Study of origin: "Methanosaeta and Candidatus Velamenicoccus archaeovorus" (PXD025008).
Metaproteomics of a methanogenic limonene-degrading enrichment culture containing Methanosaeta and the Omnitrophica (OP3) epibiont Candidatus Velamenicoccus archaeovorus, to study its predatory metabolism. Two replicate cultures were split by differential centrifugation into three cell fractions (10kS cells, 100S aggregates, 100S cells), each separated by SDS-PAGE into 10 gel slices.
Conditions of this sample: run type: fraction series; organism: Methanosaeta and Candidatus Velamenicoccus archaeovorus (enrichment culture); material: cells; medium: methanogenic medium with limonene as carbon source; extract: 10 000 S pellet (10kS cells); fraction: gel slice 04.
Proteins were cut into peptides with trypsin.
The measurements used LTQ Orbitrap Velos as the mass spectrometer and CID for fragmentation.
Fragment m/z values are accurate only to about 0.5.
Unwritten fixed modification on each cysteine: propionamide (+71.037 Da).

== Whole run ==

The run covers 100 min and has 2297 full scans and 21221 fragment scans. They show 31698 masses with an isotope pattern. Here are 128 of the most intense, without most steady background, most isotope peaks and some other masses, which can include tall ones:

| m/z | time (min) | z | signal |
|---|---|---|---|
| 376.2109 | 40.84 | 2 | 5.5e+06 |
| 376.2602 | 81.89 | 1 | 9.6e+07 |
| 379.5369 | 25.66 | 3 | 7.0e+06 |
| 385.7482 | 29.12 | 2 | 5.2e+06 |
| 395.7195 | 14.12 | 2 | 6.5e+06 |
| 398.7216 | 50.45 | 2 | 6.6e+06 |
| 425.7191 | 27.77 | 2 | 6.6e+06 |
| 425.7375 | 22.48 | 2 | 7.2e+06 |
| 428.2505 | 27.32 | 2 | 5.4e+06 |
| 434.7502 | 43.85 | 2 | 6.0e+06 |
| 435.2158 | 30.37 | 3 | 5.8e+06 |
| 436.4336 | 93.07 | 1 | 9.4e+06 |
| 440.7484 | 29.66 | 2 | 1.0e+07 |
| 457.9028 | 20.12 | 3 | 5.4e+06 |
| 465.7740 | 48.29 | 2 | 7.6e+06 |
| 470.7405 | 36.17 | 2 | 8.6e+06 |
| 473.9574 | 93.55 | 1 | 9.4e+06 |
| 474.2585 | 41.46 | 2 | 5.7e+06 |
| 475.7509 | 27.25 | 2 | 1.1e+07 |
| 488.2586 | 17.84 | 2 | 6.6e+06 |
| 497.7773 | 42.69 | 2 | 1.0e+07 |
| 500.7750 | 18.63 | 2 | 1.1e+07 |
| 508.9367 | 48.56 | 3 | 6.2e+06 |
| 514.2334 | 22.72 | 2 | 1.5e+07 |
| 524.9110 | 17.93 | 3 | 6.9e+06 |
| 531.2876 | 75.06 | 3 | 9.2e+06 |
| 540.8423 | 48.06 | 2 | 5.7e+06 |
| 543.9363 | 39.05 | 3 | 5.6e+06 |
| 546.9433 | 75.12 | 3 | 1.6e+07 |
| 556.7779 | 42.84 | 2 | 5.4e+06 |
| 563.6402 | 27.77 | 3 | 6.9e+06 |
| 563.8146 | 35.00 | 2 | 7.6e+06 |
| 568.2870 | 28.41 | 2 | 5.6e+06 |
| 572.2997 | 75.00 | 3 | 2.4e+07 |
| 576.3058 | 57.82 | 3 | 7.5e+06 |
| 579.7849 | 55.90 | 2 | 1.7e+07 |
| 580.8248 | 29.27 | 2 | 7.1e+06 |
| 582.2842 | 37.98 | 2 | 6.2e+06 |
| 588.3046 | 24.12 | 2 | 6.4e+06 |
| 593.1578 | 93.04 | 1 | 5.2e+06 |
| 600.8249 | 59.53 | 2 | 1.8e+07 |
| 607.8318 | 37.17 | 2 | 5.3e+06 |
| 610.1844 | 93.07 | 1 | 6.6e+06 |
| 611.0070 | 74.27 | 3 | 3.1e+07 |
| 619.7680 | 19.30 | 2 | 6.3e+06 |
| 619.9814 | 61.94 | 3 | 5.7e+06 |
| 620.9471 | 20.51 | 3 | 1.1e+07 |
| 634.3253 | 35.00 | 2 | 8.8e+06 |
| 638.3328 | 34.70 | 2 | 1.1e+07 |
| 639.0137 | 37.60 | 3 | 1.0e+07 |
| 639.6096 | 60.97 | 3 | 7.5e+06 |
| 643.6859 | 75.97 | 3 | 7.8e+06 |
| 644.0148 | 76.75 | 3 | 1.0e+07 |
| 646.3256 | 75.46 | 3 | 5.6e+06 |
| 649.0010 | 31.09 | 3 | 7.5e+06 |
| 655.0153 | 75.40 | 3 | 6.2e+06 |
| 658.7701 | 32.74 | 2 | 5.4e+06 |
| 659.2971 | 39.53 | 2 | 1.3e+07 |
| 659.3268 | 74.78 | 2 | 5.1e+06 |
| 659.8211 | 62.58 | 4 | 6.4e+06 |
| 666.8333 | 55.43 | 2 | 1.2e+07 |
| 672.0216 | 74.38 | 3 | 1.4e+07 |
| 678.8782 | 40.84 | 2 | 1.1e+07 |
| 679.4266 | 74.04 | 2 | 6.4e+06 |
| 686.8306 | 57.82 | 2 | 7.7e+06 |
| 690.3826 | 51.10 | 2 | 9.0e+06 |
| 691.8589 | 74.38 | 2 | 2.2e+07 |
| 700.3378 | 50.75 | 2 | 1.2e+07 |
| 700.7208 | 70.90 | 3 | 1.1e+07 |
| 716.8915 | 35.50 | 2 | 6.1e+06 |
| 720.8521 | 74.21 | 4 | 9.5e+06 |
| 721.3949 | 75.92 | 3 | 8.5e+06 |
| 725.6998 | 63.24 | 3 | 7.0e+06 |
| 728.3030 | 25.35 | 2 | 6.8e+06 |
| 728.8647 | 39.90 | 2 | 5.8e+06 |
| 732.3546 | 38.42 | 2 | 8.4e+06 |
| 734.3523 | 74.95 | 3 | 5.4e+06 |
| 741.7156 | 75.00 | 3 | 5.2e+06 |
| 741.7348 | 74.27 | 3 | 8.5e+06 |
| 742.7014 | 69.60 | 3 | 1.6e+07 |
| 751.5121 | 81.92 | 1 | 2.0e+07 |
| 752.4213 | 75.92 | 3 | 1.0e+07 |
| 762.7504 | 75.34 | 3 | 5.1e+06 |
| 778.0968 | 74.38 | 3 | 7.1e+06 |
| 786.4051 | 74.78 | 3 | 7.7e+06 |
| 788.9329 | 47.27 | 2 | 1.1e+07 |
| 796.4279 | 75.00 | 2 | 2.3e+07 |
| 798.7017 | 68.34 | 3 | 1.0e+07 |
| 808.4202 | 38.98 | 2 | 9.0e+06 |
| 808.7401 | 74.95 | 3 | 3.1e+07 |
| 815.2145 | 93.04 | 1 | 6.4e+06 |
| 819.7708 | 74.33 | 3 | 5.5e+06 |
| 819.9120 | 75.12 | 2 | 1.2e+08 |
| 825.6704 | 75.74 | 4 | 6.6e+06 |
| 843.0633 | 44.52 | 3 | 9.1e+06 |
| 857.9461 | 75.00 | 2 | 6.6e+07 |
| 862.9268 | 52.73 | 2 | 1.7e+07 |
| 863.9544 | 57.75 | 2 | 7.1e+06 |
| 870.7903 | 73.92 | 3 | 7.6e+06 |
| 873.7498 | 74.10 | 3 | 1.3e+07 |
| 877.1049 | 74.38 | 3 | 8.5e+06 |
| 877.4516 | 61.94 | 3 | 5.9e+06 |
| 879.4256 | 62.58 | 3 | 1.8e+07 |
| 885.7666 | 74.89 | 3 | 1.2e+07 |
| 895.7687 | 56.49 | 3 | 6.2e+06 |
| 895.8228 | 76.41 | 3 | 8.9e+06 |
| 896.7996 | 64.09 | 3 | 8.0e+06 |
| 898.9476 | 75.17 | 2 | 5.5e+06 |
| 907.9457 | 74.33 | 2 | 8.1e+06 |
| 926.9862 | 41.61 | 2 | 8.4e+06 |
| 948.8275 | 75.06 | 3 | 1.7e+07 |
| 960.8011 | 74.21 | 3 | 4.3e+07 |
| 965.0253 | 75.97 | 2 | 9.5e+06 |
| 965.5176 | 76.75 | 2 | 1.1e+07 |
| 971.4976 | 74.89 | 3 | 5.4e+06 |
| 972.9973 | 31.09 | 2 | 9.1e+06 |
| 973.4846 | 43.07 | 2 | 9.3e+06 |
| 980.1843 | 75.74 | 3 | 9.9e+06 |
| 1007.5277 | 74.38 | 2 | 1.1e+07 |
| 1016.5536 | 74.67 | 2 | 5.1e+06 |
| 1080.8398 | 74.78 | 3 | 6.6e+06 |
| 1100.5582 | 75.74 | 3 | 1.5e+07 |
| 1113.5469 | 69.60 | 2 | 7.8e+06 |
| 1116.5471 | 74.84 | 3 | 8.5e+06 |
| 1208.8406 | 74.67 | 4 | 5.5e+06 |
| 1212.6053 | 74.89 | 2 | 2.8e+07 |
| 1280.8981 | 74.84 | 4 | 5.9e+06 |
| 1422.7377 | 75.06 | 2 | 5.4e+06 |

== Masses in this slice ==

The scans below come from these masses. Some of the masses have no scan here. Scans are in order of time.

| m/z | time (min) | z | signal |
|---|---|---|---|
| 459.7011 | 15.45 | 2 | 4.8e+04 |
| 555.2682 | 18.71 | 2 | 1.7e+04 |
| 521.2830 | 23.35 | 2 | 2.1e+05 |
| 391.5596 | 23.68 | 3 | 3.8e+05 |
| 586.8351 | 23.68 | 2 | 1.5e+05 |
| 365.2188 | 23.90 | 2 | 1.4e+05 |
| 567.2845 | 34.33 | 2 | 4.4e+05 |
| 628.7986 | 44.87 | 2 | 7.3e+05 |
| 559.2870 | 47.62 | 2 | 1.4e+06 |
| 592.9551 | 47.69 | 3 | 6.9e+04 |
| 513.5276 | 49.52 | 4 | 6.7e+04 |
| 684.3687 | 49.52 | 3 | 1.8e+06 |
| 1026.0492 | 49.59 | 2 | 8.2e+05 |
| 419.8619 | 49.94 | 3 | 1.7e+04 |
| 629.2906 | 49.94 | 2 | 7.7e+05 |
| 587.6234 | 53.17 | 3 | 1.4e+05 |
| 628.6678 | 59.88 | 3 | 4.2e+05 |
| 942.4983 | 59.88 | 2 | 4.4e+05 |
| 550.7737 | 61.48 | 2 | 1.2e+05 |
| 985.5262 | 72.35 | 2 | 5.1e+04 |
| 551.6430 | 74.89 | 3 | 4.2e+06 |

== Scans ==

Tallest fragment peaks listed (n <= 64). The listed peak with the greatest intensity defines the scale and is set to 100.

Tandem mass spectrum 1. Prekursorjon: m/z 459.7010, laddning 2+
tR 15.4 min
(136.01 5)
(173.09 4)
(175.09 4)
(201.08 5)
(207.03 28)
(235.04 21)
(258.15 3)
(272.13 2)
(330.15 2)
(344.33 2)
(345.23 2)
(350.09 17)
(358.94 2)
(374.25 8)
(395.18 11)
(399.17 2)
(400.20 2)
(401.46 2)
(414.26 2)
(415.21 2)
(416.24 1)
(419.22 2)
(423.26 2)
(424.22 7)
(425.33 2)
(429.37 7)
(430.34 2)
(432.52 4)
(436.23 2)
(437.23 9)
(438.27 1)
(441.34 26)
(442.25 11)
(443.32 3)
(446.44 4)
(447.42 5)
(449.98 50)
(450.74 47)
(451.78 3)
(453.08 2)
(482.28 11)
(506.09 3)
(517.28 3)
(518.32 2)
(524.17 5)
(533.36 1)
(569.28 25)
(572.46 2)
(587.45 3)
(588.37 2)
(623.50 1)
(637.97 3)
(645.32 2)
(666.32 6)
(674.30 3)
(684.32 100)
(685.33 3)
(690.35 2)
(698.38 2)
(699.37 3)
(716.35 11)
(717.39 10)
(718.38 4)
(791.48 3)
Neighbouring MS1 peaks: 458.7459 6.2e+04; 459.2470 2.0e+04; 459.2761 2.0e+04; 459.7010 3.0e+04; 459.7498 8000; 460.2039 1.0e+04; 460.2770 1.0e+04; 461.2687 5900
What each peak is:
| m/z | ion |
|---|---|
| 136.01 | imm. Y |
| 175.09 | y1 |
| 207.03 | a2 |
| 235.04 | b2 |
| 350.09 | b3 |
| 395.18 | y3 |
| 424.22 | y7^2 |
| 437.23 | b4 |
| 438.27 | b4 M+1 |
| 482.28 | y4 |
| 506.09 | b5-H2O |
| 524.17 | b5 |
| 569.28 | y5 |
| 666.32 | y6-H2O |
| 684.32 | y6 |
| 685.33 | y6 M+1 |
| 716.35 | a7 |
Top hit: AYDSSGYR 99%

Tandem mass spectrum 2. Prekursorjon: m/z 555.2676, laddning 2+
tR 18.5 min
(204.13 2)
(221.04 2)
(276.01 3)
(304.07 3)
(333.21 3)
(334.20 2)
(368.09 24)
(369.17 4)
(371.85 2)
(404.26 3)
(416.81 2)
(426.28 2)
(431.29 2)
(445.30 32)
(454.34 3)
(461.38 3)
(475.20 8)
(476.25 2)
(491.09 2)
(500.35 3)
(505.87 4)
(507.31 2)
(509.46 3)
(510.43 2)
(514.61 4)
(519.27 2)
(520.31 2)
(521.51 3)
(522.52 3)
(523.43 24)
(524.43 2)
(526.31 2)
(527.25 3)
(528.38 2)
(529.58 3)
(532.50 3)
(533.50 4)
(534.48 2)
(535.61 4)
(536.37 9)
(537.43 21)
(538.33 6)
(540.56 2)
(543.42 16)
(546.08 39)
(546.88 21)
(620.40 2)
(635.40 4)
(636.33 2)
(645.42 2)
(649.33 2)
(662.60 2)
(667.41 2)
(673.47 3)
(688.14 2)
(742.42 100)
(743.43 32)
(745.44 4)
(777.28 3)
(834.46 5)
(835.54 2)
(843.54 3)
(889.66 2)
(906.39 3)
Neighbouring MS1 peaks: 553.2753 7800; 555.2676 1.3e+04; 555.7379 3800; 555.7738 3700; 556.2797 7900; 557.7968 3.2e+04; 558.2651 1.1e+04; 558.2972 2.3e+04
What each peak is:
| m/z | ion |
|---|---|
| 204.13 | y2 |
| 221.04 | b2 |
| 333.21 | y3 |
| 368.09 | b3 |
| 369.17 | b3 M+1 |
| 404.26 | y4 |
| 445.30 | y9^2 |
| 475.20 | y5 |
| 476.25 | y5 M+1 |
| 635.40 | b6 |
| 636.33 | b6 M+1 |
| 645.42 | y7 |
| 742.42 | y8 |
| 743.43 | y8 M+1 |
| 777.28 | b8 |
| 906.39 | b9 |
Top hit: YGM[+15.9949]PVAAAEGK 99%

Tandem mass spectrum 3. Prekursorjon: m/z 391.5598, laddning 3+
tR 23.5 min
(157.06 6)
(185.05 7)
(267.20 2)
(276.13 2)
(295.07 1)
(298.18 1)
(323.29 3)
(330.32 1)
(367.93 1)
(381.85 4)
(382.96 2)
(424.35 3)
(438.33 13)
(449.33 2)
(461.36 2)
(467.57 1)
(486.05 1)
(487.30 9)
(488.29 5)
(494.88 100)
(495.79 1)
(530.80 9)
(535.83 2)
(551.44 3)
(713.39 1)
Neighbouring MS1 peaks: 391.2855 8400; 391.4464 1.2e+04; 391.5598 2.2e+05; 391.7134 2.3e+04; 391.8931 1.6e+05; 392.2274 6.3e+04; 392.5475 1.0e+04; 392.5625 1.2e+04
What each peak is:
| m/z | ion |
|---|---|
| 157.06 | a2 |
| 185.05 | b2 |
| 276.13 | y2 |
| 381.85 | y6^2 |
| 438.33 | y7^2 |
| 494.88 | y8^2 |
| 551.44 | y9^2 |
Top hit: ALLLTNRDEK 99%

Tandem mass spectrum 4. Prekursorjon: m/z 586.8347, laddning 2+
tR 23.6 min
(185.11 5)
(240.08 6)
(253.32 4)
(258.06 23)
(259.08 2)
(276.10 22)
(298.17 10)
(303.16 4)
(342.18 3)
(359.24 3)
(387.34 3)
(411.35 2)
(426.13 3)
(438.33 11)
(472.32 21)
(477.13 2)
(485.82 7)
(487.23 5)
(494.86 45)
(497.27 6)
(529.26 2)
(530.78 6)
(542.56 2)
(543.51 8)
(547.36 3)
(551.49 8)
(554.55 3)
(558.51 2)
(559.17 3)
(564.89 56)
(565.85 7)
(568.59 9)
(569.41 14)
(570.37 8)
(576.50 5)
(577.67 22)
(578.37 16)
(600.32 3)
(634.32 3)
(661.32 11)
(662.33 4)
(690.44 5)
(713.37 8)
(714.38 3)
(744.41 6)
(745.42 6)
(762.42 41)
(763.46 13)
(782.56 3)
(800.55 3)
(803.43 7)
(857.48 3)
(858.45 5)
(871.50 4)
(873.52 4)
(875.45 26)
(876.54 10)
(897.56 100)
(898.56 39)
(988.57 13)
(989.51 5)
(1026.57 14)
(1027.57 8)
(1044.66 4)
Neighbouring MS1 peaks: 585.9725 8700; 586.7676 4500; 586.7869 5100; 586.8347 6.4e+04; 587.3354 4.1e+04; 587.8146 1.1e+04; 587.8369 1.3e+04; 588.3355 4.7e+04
Same neutral mass as scan 3, in a different charge state and at about the same time. The peaks in common include scan 3's b2, y2, y7^2 and y8^2.
What each peak is:
| m/z | ion |
|---|---|
| 185.11 | b2 |
| 258.06 | y2-H2O |
| 276.10 | y2 |
| 298.17 | b3 |
| 411.35 | b4 |
| 438.33 | y7^2 |
| 494.86 | y8^2 |
| 529.26 | y4-H2O |
| 547.36 | y4 |
| 577.67 | precursor-H2O^2 |
| 661.32 | y5 |
| 662.33 | y5 M+1 |
| 744.41 | y6-H2O |
| 745.42 | y6-NH3 |
| 762.42 | y6 |
| 763.46 | y6 M+1 |
| 782.56 | b7 |
| 857.48 | y7-H2O |
| 858.45 | y7-NH3 |
| 875.45 | y7 |
| 876.54 | y7 M+1 |
| 897.56 | b8 |
| 898.56 | b8 M+1 |
| 988.57 | y8 |
| 989.51 | y8 M+1 |
| 1026.57 | b9 |
| 1027.57 | b9 M+1 |
Top hit: ALLLTNRDEK 99%

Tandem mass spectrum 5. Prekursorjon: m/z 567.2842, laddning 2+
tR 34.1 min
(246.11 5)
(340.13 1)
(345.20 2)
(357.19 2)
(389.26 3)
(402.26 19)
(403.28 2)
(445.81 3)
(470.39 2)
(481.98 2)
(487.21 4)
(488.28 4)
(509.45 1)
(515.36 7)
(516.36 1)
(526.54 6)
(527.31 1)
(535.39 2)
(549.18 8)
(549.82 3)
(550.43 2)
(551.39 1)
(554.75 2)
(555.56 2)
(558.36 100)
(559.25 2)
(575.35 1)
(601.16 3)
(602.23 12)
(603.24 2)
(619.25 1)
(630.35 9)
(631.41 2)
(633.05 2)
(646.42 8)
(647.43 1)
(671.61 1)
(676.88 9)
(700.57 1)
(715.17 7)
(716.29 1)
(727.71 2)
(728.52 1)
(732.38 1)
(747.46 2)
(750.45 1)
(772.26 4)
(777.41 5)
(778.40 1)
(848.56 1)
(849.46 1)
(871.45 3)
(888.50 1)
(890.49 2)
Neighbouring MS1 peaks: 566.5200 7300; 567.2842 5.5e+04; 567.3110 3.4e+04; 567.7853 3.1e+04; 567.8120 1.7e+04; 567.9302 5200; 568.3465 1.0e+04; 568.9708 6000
What each peak is:
| m/z | ion |
|---|---|
| 246.11 | y2 |
| 345.20 | y3 |
| 389.26 | y7^2 |
| 402.26 | y4 |
| 403.28 | y4 M+1 |
| 445.81 | y8^2 |
| 487.21 | b4-NH3 |
| 515.36 | y5 |
| 516.36 | y5 M+1 |
| 558.36 | precursor-H2O^2 |
| 601.16 | b5-H2O |
| 602.23 | b5-NH3 |
| 603.24 | b5-NH3 M+1 |
| 630.35 | y6 |
| 631.41 | y6 M+1 |
| 772.26 | b7-NH3 |
| 777.41 | y7 |
| 778.40 | y7 M+1 |
| 871.45 | b8-NH3 |
| 890.49 | y8 |
Top hit: QDIM[+15.9949]DLGVAR 99%

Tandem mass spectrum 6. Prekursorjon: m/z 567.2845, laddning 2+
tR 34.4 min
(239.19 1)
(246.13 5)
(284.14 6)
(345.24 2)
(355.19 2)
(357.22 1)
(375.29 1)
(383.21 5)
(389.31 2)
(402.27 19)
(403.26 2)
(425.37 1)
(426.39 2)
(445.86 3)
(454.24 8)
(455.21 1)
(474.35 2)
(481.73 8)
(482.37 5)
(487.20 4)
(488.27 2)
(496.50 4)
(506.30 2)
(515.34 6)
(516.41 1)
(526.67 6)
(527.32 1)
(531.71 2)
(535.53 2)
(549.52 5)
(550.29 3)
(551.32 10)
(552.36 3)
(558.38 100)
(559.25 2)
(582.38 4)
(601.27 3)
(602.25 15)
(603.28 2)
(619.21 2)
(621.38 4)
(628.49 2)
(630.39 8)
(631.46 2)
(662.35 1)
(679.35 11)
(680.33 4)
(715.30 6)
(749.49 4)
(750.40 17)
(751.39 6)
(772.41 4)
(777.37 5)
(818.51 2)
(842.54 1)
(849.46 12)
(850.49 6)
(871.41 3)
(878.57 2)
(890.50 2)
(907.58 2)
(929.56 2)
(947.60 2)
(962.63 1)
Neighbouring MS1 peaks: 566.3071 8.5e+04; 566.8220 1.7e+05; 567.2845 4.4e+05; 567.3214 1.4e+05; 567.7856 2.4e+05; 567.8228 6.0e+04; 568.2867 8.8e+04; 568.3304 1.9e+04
Same precursor as scan 5 and at about the same time. The peaks in common include scan 5's y2, y3, y4, y5, y6, y7, y8 and y8^2.
What each peak is:
| m/z | ion |
|---|---|
| 246.13 | y2 |
| 345.24 | y3 |
| 402.27 | y4 |
| 403.26 | y4 M+1 |
| 445.86 | y8^2 |
| 487.20 | b4-NH3 |
| 515.34 | y5 |
| 516.41 | y5 M+1 |
| 558.38 | precursor-H2O^2 |
| 601.27 | b5-H2O |
| 602.25 | b5-NH3 |
| 603.28 | b5-NH3 M+1 |
| 630.39 | y6 |
| 631.46 | y6 M+1 |
| 715.30 | b6-NH3 |
| 772.41 | b7-NH3 |
| 777.37 | y7 |
| 871.41 | b8-NH3 |
| 890.50 | y8 |
Top hit: QDIM[+15.9949]DLGVAR 99%

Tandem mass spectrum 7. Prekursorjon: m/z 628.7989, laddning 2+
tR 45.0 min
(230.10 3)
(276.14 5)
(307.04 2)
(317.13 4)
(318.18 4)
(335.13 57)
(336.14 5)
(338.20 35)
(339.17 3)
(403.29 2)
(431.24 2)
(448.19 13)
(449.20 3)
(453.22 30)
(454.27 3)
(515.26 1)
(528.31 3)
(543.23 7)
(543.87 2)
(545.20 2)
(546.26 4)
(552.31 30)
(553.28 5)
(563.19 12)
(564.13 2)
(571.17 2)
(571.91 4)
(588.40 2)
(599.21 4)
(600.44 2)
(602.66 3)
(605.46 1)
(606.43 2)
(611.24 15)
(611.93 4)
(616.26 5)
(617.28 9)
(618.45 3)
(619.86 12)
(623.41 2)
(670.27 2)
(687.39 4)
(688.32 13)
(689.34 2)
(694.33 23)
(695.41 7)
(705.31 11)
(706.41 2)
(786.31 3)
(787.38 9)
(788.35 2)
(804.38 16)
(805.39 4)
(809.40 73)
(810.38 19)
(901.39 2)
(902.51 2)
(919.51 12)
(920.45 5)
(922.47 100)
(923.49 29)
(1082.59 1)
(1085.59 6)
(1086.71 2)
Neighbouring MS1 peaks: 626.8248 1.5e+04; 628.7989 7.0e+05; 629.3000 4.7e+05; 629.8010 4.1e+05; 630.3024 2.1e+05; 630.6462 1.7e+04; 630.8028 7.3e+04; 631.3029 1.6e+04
What each peak is:
| m/z | ion |
|---|---|
| 317.13 | b3-H2O |
| 318.18 | b3-NH3 |
| 335.13 | b3 |
| 338.20 | y2 |
| 431.24 | b4-NH3 |
| 448.19 | b4 |
| 449.20 | b4 M+1 |
| 453.22 | y3 |
| 454.27 | y3 M+1 |
| 543.23 | y9^2 |
| 545.20 | b5-H2O |
| 546.26 | b5-NH3 |
| 552.31 | y4 |
| 553.28 | y4 M+1 |
| 563.19 | b5 |
| 564.13 | b5 M+1 |
| 571.91 | y10^2 |
| 616.26 | b6-H2O |
| 617.28 | b6-NH3 |
| 618.45 | b6-NH3 M+1 |
| 619.86 | precursor-H2O^2 |
| 623.41 | y5 |
| 687.39 | b7-H2O |
| 688.32 | b7-NH3 |
| 689.34 | b7-NH3 M+1 |
| 694.33 | y6 |
| 695.41 | y6 M+1 |
| 705.31 | b7 |
| 706.41 | b7 M+1 |
| 786.31 | b8-H2O |
| 787.38 | b8-NH3 |
| 788.35 | b8-NH3 M+1 |
| 804.38 | b8 |
| 805.39 | b8 M+1 |
| 809.40 | y7 |
| 810.38 | y7 M+1 |
| 901.39 | b9-H2O |
| 919.51 | b9 |
| 920.45 | b9 M+1 |
| 922.47 | y8 |
| 923.49 | y8 M+1 |
| 1085.59 | y9 |
| 1086.71 | y9 M+1 |
Top hit: NGYLDAAVDYR 99%

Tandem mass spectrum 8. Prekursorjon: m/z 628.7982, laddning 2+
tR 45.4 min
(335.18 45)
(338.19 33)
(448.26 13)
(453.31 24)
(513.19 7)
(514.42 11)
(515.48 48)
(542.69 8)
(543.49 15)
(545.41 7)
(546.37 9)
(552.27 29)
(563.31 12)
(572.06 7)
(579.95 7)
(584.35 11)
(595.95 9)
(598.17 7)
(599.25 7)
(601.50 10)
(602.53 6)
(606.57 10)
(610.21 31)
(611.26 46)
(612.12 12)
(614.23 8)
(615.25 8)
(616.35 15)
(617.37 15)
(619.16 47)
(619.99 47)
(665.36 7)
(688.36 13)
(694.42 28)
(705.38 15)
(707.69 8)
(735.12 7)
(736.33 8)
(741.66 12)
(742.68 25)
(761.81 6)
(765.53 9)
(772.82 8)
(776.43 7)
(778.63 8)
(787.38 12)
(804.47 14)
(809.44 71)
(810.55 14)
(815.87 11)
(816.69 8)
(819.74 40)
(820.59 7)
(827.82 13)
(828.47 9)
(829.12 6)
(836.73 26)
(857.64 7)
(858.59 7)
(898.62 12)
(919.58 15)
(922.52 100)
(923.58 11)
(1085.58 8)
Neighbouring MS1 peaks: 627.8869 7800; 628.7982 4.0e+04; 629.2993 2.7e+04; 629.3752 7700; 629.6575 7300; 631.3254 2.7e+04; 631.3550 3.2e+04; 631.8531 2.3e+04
The same precursor as scan 7 and at about the same time. Shared peaks include that scan's y3, y4, y6, y7, y8, y9, y9^2 and y10^2.
What each peak is:
| m/z | ion |
|---|---|
| 335.18 | b3 |
| 338.19 | y2 |
| 448.26 | b4 |
| 453.31 | y3 |
| 543.49 | y9^2 |
| 545.41 | b5-H2O |
| 546.37 | b5-NH3 |
| 552.27 | y4 |
| 563.31 | b5 |
| 572.06 | y10^2 |
| 616.35 | b6-H2O |
| 619.99 | precursor-H2O^2 |
| 688.36 | b7-NH3 |
| 694.42 | y6 |
| 705.38 | b7 |
| 776.43 | a8 |
| 787.38 | b8-NH3 |
| 804.47 | b8 |
| 809.44 | y7 |
| 810.55 | y7 M+1 |
| 919.58 | b9 |
| 922.52 | y8 |
| 923.58 | y8 M+1 |
| 1085.58 | y9 |
Top hit: NGYLDAAVDYR 99%

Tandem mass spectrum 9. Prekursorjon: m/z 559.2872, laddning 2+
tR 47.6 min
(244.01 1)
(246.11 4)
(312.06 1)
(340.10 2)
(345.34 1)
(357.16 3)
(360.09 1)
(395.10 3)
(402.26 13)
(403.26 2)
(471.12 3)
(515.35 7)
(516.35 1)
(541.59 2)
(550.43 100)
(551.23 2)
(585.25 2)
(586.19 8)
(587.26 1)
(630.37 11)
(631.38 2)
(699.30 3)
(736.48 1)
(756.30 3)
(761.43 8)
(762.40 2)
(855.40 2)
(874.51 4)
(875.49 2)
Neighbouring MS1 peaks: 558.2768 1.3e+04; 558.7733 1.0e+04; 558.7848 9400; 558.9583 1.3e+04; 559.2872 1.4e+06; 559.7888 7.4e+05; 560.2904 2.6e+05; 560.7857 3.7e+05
Against scan 5, the neutral mass is about 15.99 Da lighter. The peaks in common include that scan's y2, y4, y5 and y6. Shifted by that mass: scan 5's y7 to 761.43, y8 to 874.51.
What each peak is:
| m/z | ion |
|---|---|
| 246.11 | y2 |
| 357.16 | b3 |
| 402.26 | y4 |
| 403.26 | y4 M+1 |
| 471.12 | b4-NH3 |
| 515.35 | y5 |
| 516.35 | y5 M+1 |
| 550.43 | precursor-H2O^2 |
| 585.25 | b5-H2O |
| 586.19 | b5-NH3 |
| 587.26 | b5-NH3 M+1 |
| 630.37 | y6 |
| 631.38 | y6 M+1 |
| 699.30 | b6-NH3 |
| 756.30 | b7-NH3 |
| 761.43 | y7 |
| 762.40 | y7 M+1 |
| 874.51 | y8 |
| 875.49 | y8 M+1 |
Top hit: QDIMDLGVAR 99%

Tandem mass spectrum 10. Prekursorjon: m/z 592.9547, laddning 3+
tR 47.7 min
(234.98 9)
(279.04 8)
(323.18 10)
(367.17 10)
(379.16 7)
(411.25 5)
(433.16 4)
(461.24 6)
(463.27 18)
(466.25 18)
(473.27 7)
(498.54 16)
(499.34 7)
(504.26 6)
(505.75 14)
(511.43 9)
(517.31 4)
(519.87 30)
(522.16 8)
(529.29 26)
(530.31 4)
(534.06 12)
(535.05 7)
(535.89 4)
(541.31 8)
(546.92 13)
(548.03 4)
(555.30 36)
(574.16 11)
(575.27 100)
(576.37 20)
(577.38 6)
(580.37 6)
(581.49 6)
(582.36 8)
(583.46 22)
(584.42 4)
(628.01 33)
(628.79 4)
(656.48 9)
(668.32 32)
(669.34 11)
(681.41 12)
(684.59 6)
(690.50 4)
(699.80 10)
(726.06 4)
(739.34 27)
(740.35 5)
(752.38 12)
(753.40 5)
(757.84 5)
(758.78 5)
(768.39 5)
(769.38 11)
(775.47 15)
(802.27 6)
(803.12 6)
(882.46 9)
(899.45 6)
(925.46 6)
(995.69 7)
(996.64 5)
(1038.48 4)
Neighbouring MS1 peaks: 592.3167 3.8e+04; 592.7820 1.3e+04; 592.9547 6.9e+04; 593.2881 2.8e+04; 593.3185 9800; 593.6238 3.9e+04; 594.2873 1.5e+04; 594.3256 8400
What each peak is:
| m/z | ion |
|---|---|
| 379.16 | y3 |
| 463.27 | b8^2 |
| 466.25 | y4 |
| 519.87 | b9^2 |
| 555.30 | b10^2 |
| 656.48 | b12^2 |
| 668.32 | y6 |
| 669.34 | y6 M+1 |
| 681.41 | b6-NH3 |
| 699.80 | b13^2 |
| 739.34 | y7 |
| 740.35 | y7 M+1 |
| 925.46 | b8 |
| 1038.48 | b9 |
Top hit: LM[+15.9949]GEHNINIAAMSFGR 99%

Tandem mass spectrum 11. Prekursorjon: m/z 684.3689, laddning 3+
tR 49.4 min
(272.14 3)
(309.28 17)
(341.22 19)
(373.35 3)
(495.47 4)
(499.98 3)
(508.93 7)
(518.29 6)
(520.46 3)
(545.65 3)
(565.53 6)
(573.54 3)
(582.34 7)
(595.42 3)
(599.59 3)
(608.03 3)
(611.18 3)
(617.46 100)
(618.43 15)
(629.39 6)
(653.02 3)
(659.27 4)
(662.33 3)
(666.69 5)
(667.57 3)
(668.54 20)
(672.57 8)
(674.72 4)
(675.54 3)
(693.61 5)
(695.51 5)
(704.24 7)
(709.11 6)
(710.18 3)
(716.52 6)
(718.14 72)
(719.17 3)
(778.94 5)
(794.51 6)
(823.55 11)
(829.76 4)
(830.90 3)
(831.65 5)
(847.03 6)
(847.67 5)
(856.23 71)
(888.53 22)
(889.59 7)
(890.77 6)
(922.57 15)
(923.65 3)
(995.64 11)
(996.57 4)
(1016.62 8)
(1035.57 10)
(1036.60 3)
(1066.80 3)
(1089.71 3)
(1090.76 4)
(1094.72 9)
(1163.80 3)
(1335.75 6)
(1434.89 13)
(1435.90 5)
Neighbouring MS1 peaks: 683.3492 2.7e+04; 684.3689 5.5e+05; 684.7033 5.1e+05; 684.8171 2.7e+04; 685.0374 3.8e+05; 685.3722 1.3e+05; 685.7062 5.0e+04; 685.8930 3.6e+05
What each peak is:
| m/z | ion |
|---|---|
| 272.14 | y2 |
| 309.28 | y5^2 |
| 341.22 | b3 |
| 373.35 | y3 |
| 495.47 | b5 |
| 508.93 | y9^2 |
| 520.46 | y4 |
| 565.53 | y10^2 |
| 582.34 | b11^2 |
| 617.46 | y5 |
| 618.43 | y5 M+1 |
| 629.39 | y11^2 |
| 668.54 | b13^2 |
| 693.61 | b7 |
| 716.52 | y6 |
| 718.14 | b14^2 |
| 778.94 | y14^2 |
| 794.51 | b8 |
| 856.23 | y16^2 |
| 888.53 | y8 |
| 889.59 | y8 M+1 |
| 922.57 | b9 |
| 923.65 | b9 M+1 |
| 1016.62 | y9 |
| 1035.57 | b10 |
| 1036.60 | b10 M+1 |
| 1163.80 | b11 |
| 1335.75 | b13 |
| 1434.89 | b14 |
| 1435.90 | b14 M+1 |
Top hit: LVQPGPTTQIQGDVPFTPR 99%

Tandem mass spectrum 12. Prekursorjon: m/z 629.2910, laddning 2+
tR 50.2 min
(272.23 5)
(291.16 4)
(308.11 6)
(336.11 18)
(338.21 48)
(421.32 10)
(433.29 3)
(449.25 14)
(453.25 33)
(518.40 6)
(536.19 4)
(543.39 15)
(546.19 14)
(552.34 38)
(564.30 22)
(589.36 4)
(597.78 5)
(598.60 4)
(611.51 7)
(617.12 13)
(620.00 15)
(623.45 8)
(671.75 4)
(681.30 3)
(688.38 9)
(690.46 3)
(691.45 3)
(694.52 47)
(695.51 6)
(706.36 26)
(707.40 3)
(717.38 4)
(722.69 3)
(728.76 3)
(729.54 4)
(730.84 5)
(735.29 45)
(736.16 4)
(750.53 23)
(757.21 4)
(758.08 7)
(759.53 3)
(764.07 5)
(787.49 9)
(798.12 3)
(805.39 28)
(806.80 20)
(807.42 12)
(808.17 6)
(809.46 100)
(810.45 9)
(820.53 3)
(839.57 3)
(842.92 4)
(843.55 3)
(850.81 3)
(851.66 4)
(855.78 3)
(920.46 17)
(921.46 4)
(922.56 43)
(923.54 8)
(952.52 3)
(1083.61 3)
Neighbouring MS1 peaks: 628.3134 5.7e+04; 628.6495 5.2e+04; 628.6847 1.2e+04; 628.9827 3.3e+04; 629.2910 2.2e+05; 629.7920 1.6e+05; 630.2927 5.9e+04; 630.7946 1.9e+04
Against scan 7, the neutral mass is about 0.98 Da heavier. Recurring here: that scan's y2, y3, y4, y5, y6, y7, y8 and y9^2.
What each peak is:
| m/z | ion |
|---|---|
| 308.11 | a3 |
| 336.11 | b3 |
| 338.21 | y2 |
| 421.32 | a4 |
| 449.25 | b4 |
| 453.25 | y3 |
| 543.39 | y9^2 |
| 546.19 | b5-H2O |
| 552.34 | y4 |
| 564.30 | b5 |
| 623.45 | y5 |
| 688.38 | b7-H2O |
| 694.52 | y6 |
| 695.51 | y6 M+1 |
| 706.36 | b7 |
| 707.40 | b7 M+1 |
| 787.49 | b8-H2O |
| 805.39 | b8 |
| 809.46 | y7 |
| 810.45 | y7 M+1 |
| 920.46 | b9 |
| 921.46 | b9 M+1 |
| 922.56 | y8 |
| 923.54 | y8 M+1 |
| 1083.61 | b10 |
Top hit: N[+0.9840]GYLDAAVDYR 99%

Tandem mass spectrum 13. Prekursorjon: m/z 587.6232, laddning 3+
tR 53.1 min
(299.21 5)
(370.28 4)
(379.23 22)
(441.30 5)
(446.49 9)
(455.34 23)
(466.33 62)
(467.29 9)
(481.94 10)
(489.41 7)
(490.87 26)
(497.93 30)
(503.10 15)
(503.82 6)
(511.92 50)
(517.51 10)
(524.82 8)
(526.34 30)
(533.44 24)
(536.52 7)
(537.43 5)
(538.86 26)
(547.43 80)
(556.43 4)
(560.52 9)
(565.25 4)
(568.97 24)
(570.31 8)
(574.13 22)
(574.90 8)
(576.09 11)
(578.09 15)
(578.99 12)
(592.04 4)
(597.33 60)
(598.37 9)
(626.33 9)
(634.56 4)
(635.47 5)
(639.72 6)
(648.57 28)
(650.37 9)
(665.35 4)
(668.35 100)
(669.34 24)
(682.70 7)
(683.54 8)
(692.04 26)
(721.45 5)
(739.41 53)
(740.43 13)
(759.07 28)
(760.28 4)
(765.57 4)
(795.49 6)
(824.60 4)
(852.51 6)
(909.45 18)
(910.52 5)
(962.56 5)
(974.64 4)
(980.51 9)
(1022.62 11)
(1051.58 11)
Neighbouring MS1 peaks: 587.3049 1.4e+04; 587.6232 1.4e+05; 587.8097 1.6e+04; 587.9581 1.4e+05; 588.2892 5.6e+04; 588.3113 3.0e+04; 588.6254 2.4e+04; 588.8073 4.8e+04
Compared with scan 10, the neutral mass is about 15.99 Da lighter. Recurring here: scan 10's y3, y4, y6 and y7. Shifted by that mass, divided by the ion's charge: scan 10's b8 to 909.45, b8^2 to 455.34, b9 to 1022.62, b9^2 to 511.92, b10^2 to 547.43.
What each peak is:
| m/z | ion |
|---|---|
| 299.21 | y5^2 |
| 370.28 | y7^2 |
| 379.23 | y3 |
| 446.49 | b8-H2O^2 |
| 455.34 | b8^2 |
| 466.33 | y4 |
| 467.29 | y4 M+1 |
| 511.92 | b9^2 |
| 547.43 | b10^2 |
| 597.33 | y5 |
| 598.37 | y5 M+1 |
| 648.57 | b12^2 |
| 650.37 | y6-H2O |
| 665.35 | b6-NH3 |
| 668.35 | y6 |
| 669.34 | y6 M+1 |
| 692.04 | b13^2 |
| 739.41 | y7 |
| 740.43 | y7 M+1 |
| 759.07 | y14^2 |
| 765.57 | b14^2 |
| 795.49 | b7 |
| 824.60 | y15^2 |
| 852.51 | y8 |
| 909.45 | b8 |
| 910.52 | b8 M+1 |
| 1022.62 | b9 |
Top hit: LMGEHNINIAAMSFGR 99%

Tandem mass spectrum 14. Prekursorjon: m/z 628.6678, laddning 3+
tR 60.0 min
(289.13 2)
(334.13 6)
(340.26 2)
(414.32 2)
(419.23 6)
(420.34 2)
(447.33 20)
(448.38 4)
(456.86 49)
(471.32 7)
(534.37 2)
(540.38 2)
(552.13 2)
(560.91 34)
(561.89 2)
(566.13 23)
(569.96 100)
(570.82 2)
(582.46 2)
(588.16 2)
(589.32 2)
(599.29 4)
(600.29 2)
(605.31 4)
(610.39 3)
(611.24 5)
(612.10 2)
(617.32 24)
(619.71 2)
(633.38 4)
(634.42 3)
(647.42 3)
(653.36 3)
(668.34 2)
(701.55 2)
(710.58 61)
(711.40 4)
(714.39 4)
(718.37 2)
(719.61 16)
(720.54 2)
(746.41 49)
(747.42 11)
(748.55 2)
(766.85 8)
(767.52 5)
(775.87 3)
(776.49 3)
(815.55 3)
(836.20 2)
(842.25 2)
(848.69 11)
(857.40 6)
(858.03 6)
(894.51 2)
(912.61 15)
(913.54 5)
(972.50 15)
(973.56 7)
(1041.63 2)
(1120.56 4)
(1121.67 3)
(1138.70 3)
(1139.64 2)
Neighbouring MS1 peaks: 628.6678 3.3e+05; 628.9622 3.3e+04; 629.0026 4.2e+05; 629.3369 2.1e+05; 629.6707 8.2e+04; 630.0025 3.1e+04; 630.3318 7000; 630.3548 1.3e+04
What each peak is:
| m/z | ion |
|---|---|
| 334.13 | b3 |
| 419.23 | a4 |
| 447.33 | b4 |
| 448.38 | b4 M+1 |
| 456.86 | y8^2 |
| 471.32 | y4 |
| 560.91 | y10-H2O^2 |
| 569.96 | y10^2 |
| 599.29 | y5 |
| 600.29 | y5 M+1 |
| 605.31 | a5 |
| 617.32 | y11-H2O^2 |
| 633.38 | b5 |
| 710.58 | y12-H2O^2 |
| 714.39 | y6 |
| 719.61 | y12^2 |
| 746.41 | b6 |
| 747.42 | b6 M+1 |
| 775.87 | y13^2 |
| 848.69 | y14-H2O^2 |
| 857.40 | y14^2 |
| 894.51 | y8-H2O |
| 912.61 | y8 |
| 913.54 | y8 M+1 |
| 972.50 | b8 |
| 973.56 | b8 M+1 |
| 1041.63 | y9 |
| 1120.56 | y10-H2O |
| 1121.67 | y10-H2O M+1 |
| 1138.70 | y10 |
| 1139.64 | y10 M+1 |
Top hit: VAYIWIPEPTDQPVQK 99%

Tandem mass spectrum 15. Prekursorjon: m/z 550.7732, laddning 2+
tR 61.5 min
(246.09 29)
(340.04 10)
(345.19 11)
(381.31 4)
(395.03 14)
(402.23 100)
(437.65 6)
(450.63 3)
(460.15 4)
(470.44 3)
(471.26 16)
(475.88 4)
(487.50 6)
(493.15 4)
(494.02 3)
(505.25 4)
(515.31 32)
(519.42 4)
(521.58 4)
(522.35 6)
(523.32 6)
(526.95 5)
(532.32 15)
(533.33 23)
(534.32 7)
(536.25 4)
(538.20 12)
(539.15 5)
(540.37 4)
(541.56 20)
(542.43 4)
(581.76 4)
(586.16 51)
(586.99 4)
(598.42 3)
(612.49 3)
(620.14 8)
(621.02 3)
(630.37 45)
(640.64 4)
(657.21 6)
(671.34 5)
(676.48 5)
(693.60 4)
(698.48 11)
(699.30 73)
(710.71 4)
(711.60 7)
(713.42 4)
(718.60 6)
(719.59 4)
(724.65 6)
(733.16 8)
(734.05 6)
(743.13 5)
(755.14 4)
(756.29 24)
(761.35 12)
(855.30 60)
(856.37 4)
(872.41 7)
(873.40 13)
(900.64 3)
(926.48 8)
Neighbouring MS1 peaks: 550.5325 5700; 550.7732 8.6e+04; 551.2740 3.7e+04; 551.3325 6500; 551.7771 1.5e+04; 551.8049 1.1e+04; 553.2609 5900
Against scan 9, the neutral mass is about 17.03 Da lighter. Recurring here: scan 9's y2, y4, y5, y6 and y7. Moved by the same mass: that scan's b3 to 340.04.
What each peak is:
| m/z | ion |
|---|---|
| 246.09 | y2 |
| 340.04 | b3 |
| 345.19 | y3 |
| 402.23 | y4 |
| 471.26 | b4 |
| 515.31 | y5 |
| 541.56 | precursor-H2O^2 |
| 586.16 | b5 |
| 586.99 | b5 M+1 |
| 630.37 | y6 |
| 699.30 | b6 |
| 756.29 | b7 |
| 761.35 | y7 |
| 855.30 | b8 |
| 926.48 | b9 |
Top hit: [-17.0265]-QDIMDLGVAR 99%

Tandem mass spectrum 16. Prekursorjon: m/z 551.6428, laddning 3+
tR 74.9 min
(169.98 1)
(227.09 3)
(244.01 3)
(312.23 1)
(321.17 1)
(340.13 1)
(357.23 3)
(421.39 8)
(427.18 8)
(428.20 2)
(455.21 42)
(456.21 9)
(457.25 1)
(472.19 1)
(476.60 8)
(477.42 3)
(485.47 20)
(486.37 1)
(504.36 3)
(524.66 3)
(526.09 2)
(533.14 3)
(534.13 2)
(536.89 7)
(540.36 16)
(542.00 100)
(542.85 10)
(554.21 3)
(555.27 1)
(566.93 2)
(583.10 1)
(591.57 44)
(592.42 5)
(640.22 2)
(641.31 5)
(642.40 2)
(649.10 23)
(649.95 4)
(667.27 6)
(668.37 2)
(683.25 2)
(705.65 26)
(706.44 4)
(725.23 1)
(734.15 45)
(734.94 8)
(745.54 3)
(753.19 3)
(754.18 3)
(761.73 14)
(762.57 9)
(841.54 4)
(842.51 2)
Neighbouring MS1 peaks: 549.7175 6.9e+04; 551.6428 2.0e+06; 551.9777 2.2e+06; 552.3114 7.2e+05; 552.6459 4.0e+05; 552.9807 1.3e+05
What each peak is:
| m/z | ion |
|---|---|
| 244.01 | b2 |
| 421.39 | y7^2 |
| 485.47 | y8^2 |
| 504.36 | y4 |
| 542.00 | y9^2 |
| 591.57 | y10^2 |
| 641.31 | y5 |
| 642.40 | y5 M+1 |
| 649.10 | y11^2 or b11^2 |
| 705.65 | y12^2 |
| 734.15 | y13^2 |
| 841.54 | y7 |
| 842.51 | y7 M+1 |
Top hit: WGLDVLQSLHFPLK 99%

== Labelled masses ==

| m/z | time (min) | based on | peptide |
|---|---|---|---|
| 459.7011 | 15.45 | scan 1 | AYDSSGYR |
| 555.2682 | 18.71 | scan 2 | YGM[+15.9949]PVAAAEGK |
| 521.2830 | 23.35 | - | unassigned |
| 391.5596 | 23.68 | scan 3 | ALLLTNRDEK |
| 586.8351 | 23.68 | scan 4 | ALLLTNRDEK |
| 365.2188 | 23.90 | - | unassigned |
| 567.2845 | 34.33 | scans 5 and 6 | QDIM[+15.9949]DLGVAR |
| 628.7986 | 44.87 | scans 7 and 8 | NGYLDAAVDYR |
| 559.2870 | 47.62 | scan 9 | QDIMDLGVAR |
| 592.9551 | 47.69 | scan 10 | LM[+15.9949]GEHNINIAAMSFGR |
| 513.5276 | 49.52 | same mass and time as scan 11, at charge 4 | LVQPGPTTQIQGDVPFTPR |
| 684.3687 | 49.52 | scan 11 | LVQPGPTTQIQGDVPFTPR |
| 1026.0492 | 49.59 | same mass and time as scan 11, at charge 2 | LVQPGPTTQIQGDVPFTPR |
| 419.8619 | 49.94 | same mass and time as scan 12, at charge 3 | N[+0.9840]GYLDAAVDYR |
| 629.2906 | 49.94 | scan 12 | N[+0.9840]GYLDAAVDYR |
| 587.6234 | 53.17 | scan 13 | LMGEHNINIAAMSFGR |
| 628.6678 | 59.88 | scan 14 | VAYIWIPEPTDQPVQK |
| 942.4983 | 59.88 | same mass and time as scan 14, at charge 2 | VAYIWIPEPTDQPVQK |
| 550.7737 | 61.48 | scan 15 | [-17.0265]-QDIMDLGVAR |
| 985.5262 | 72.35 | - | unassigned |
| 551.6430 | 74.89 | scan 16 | WGLDVLQSLHFPLK |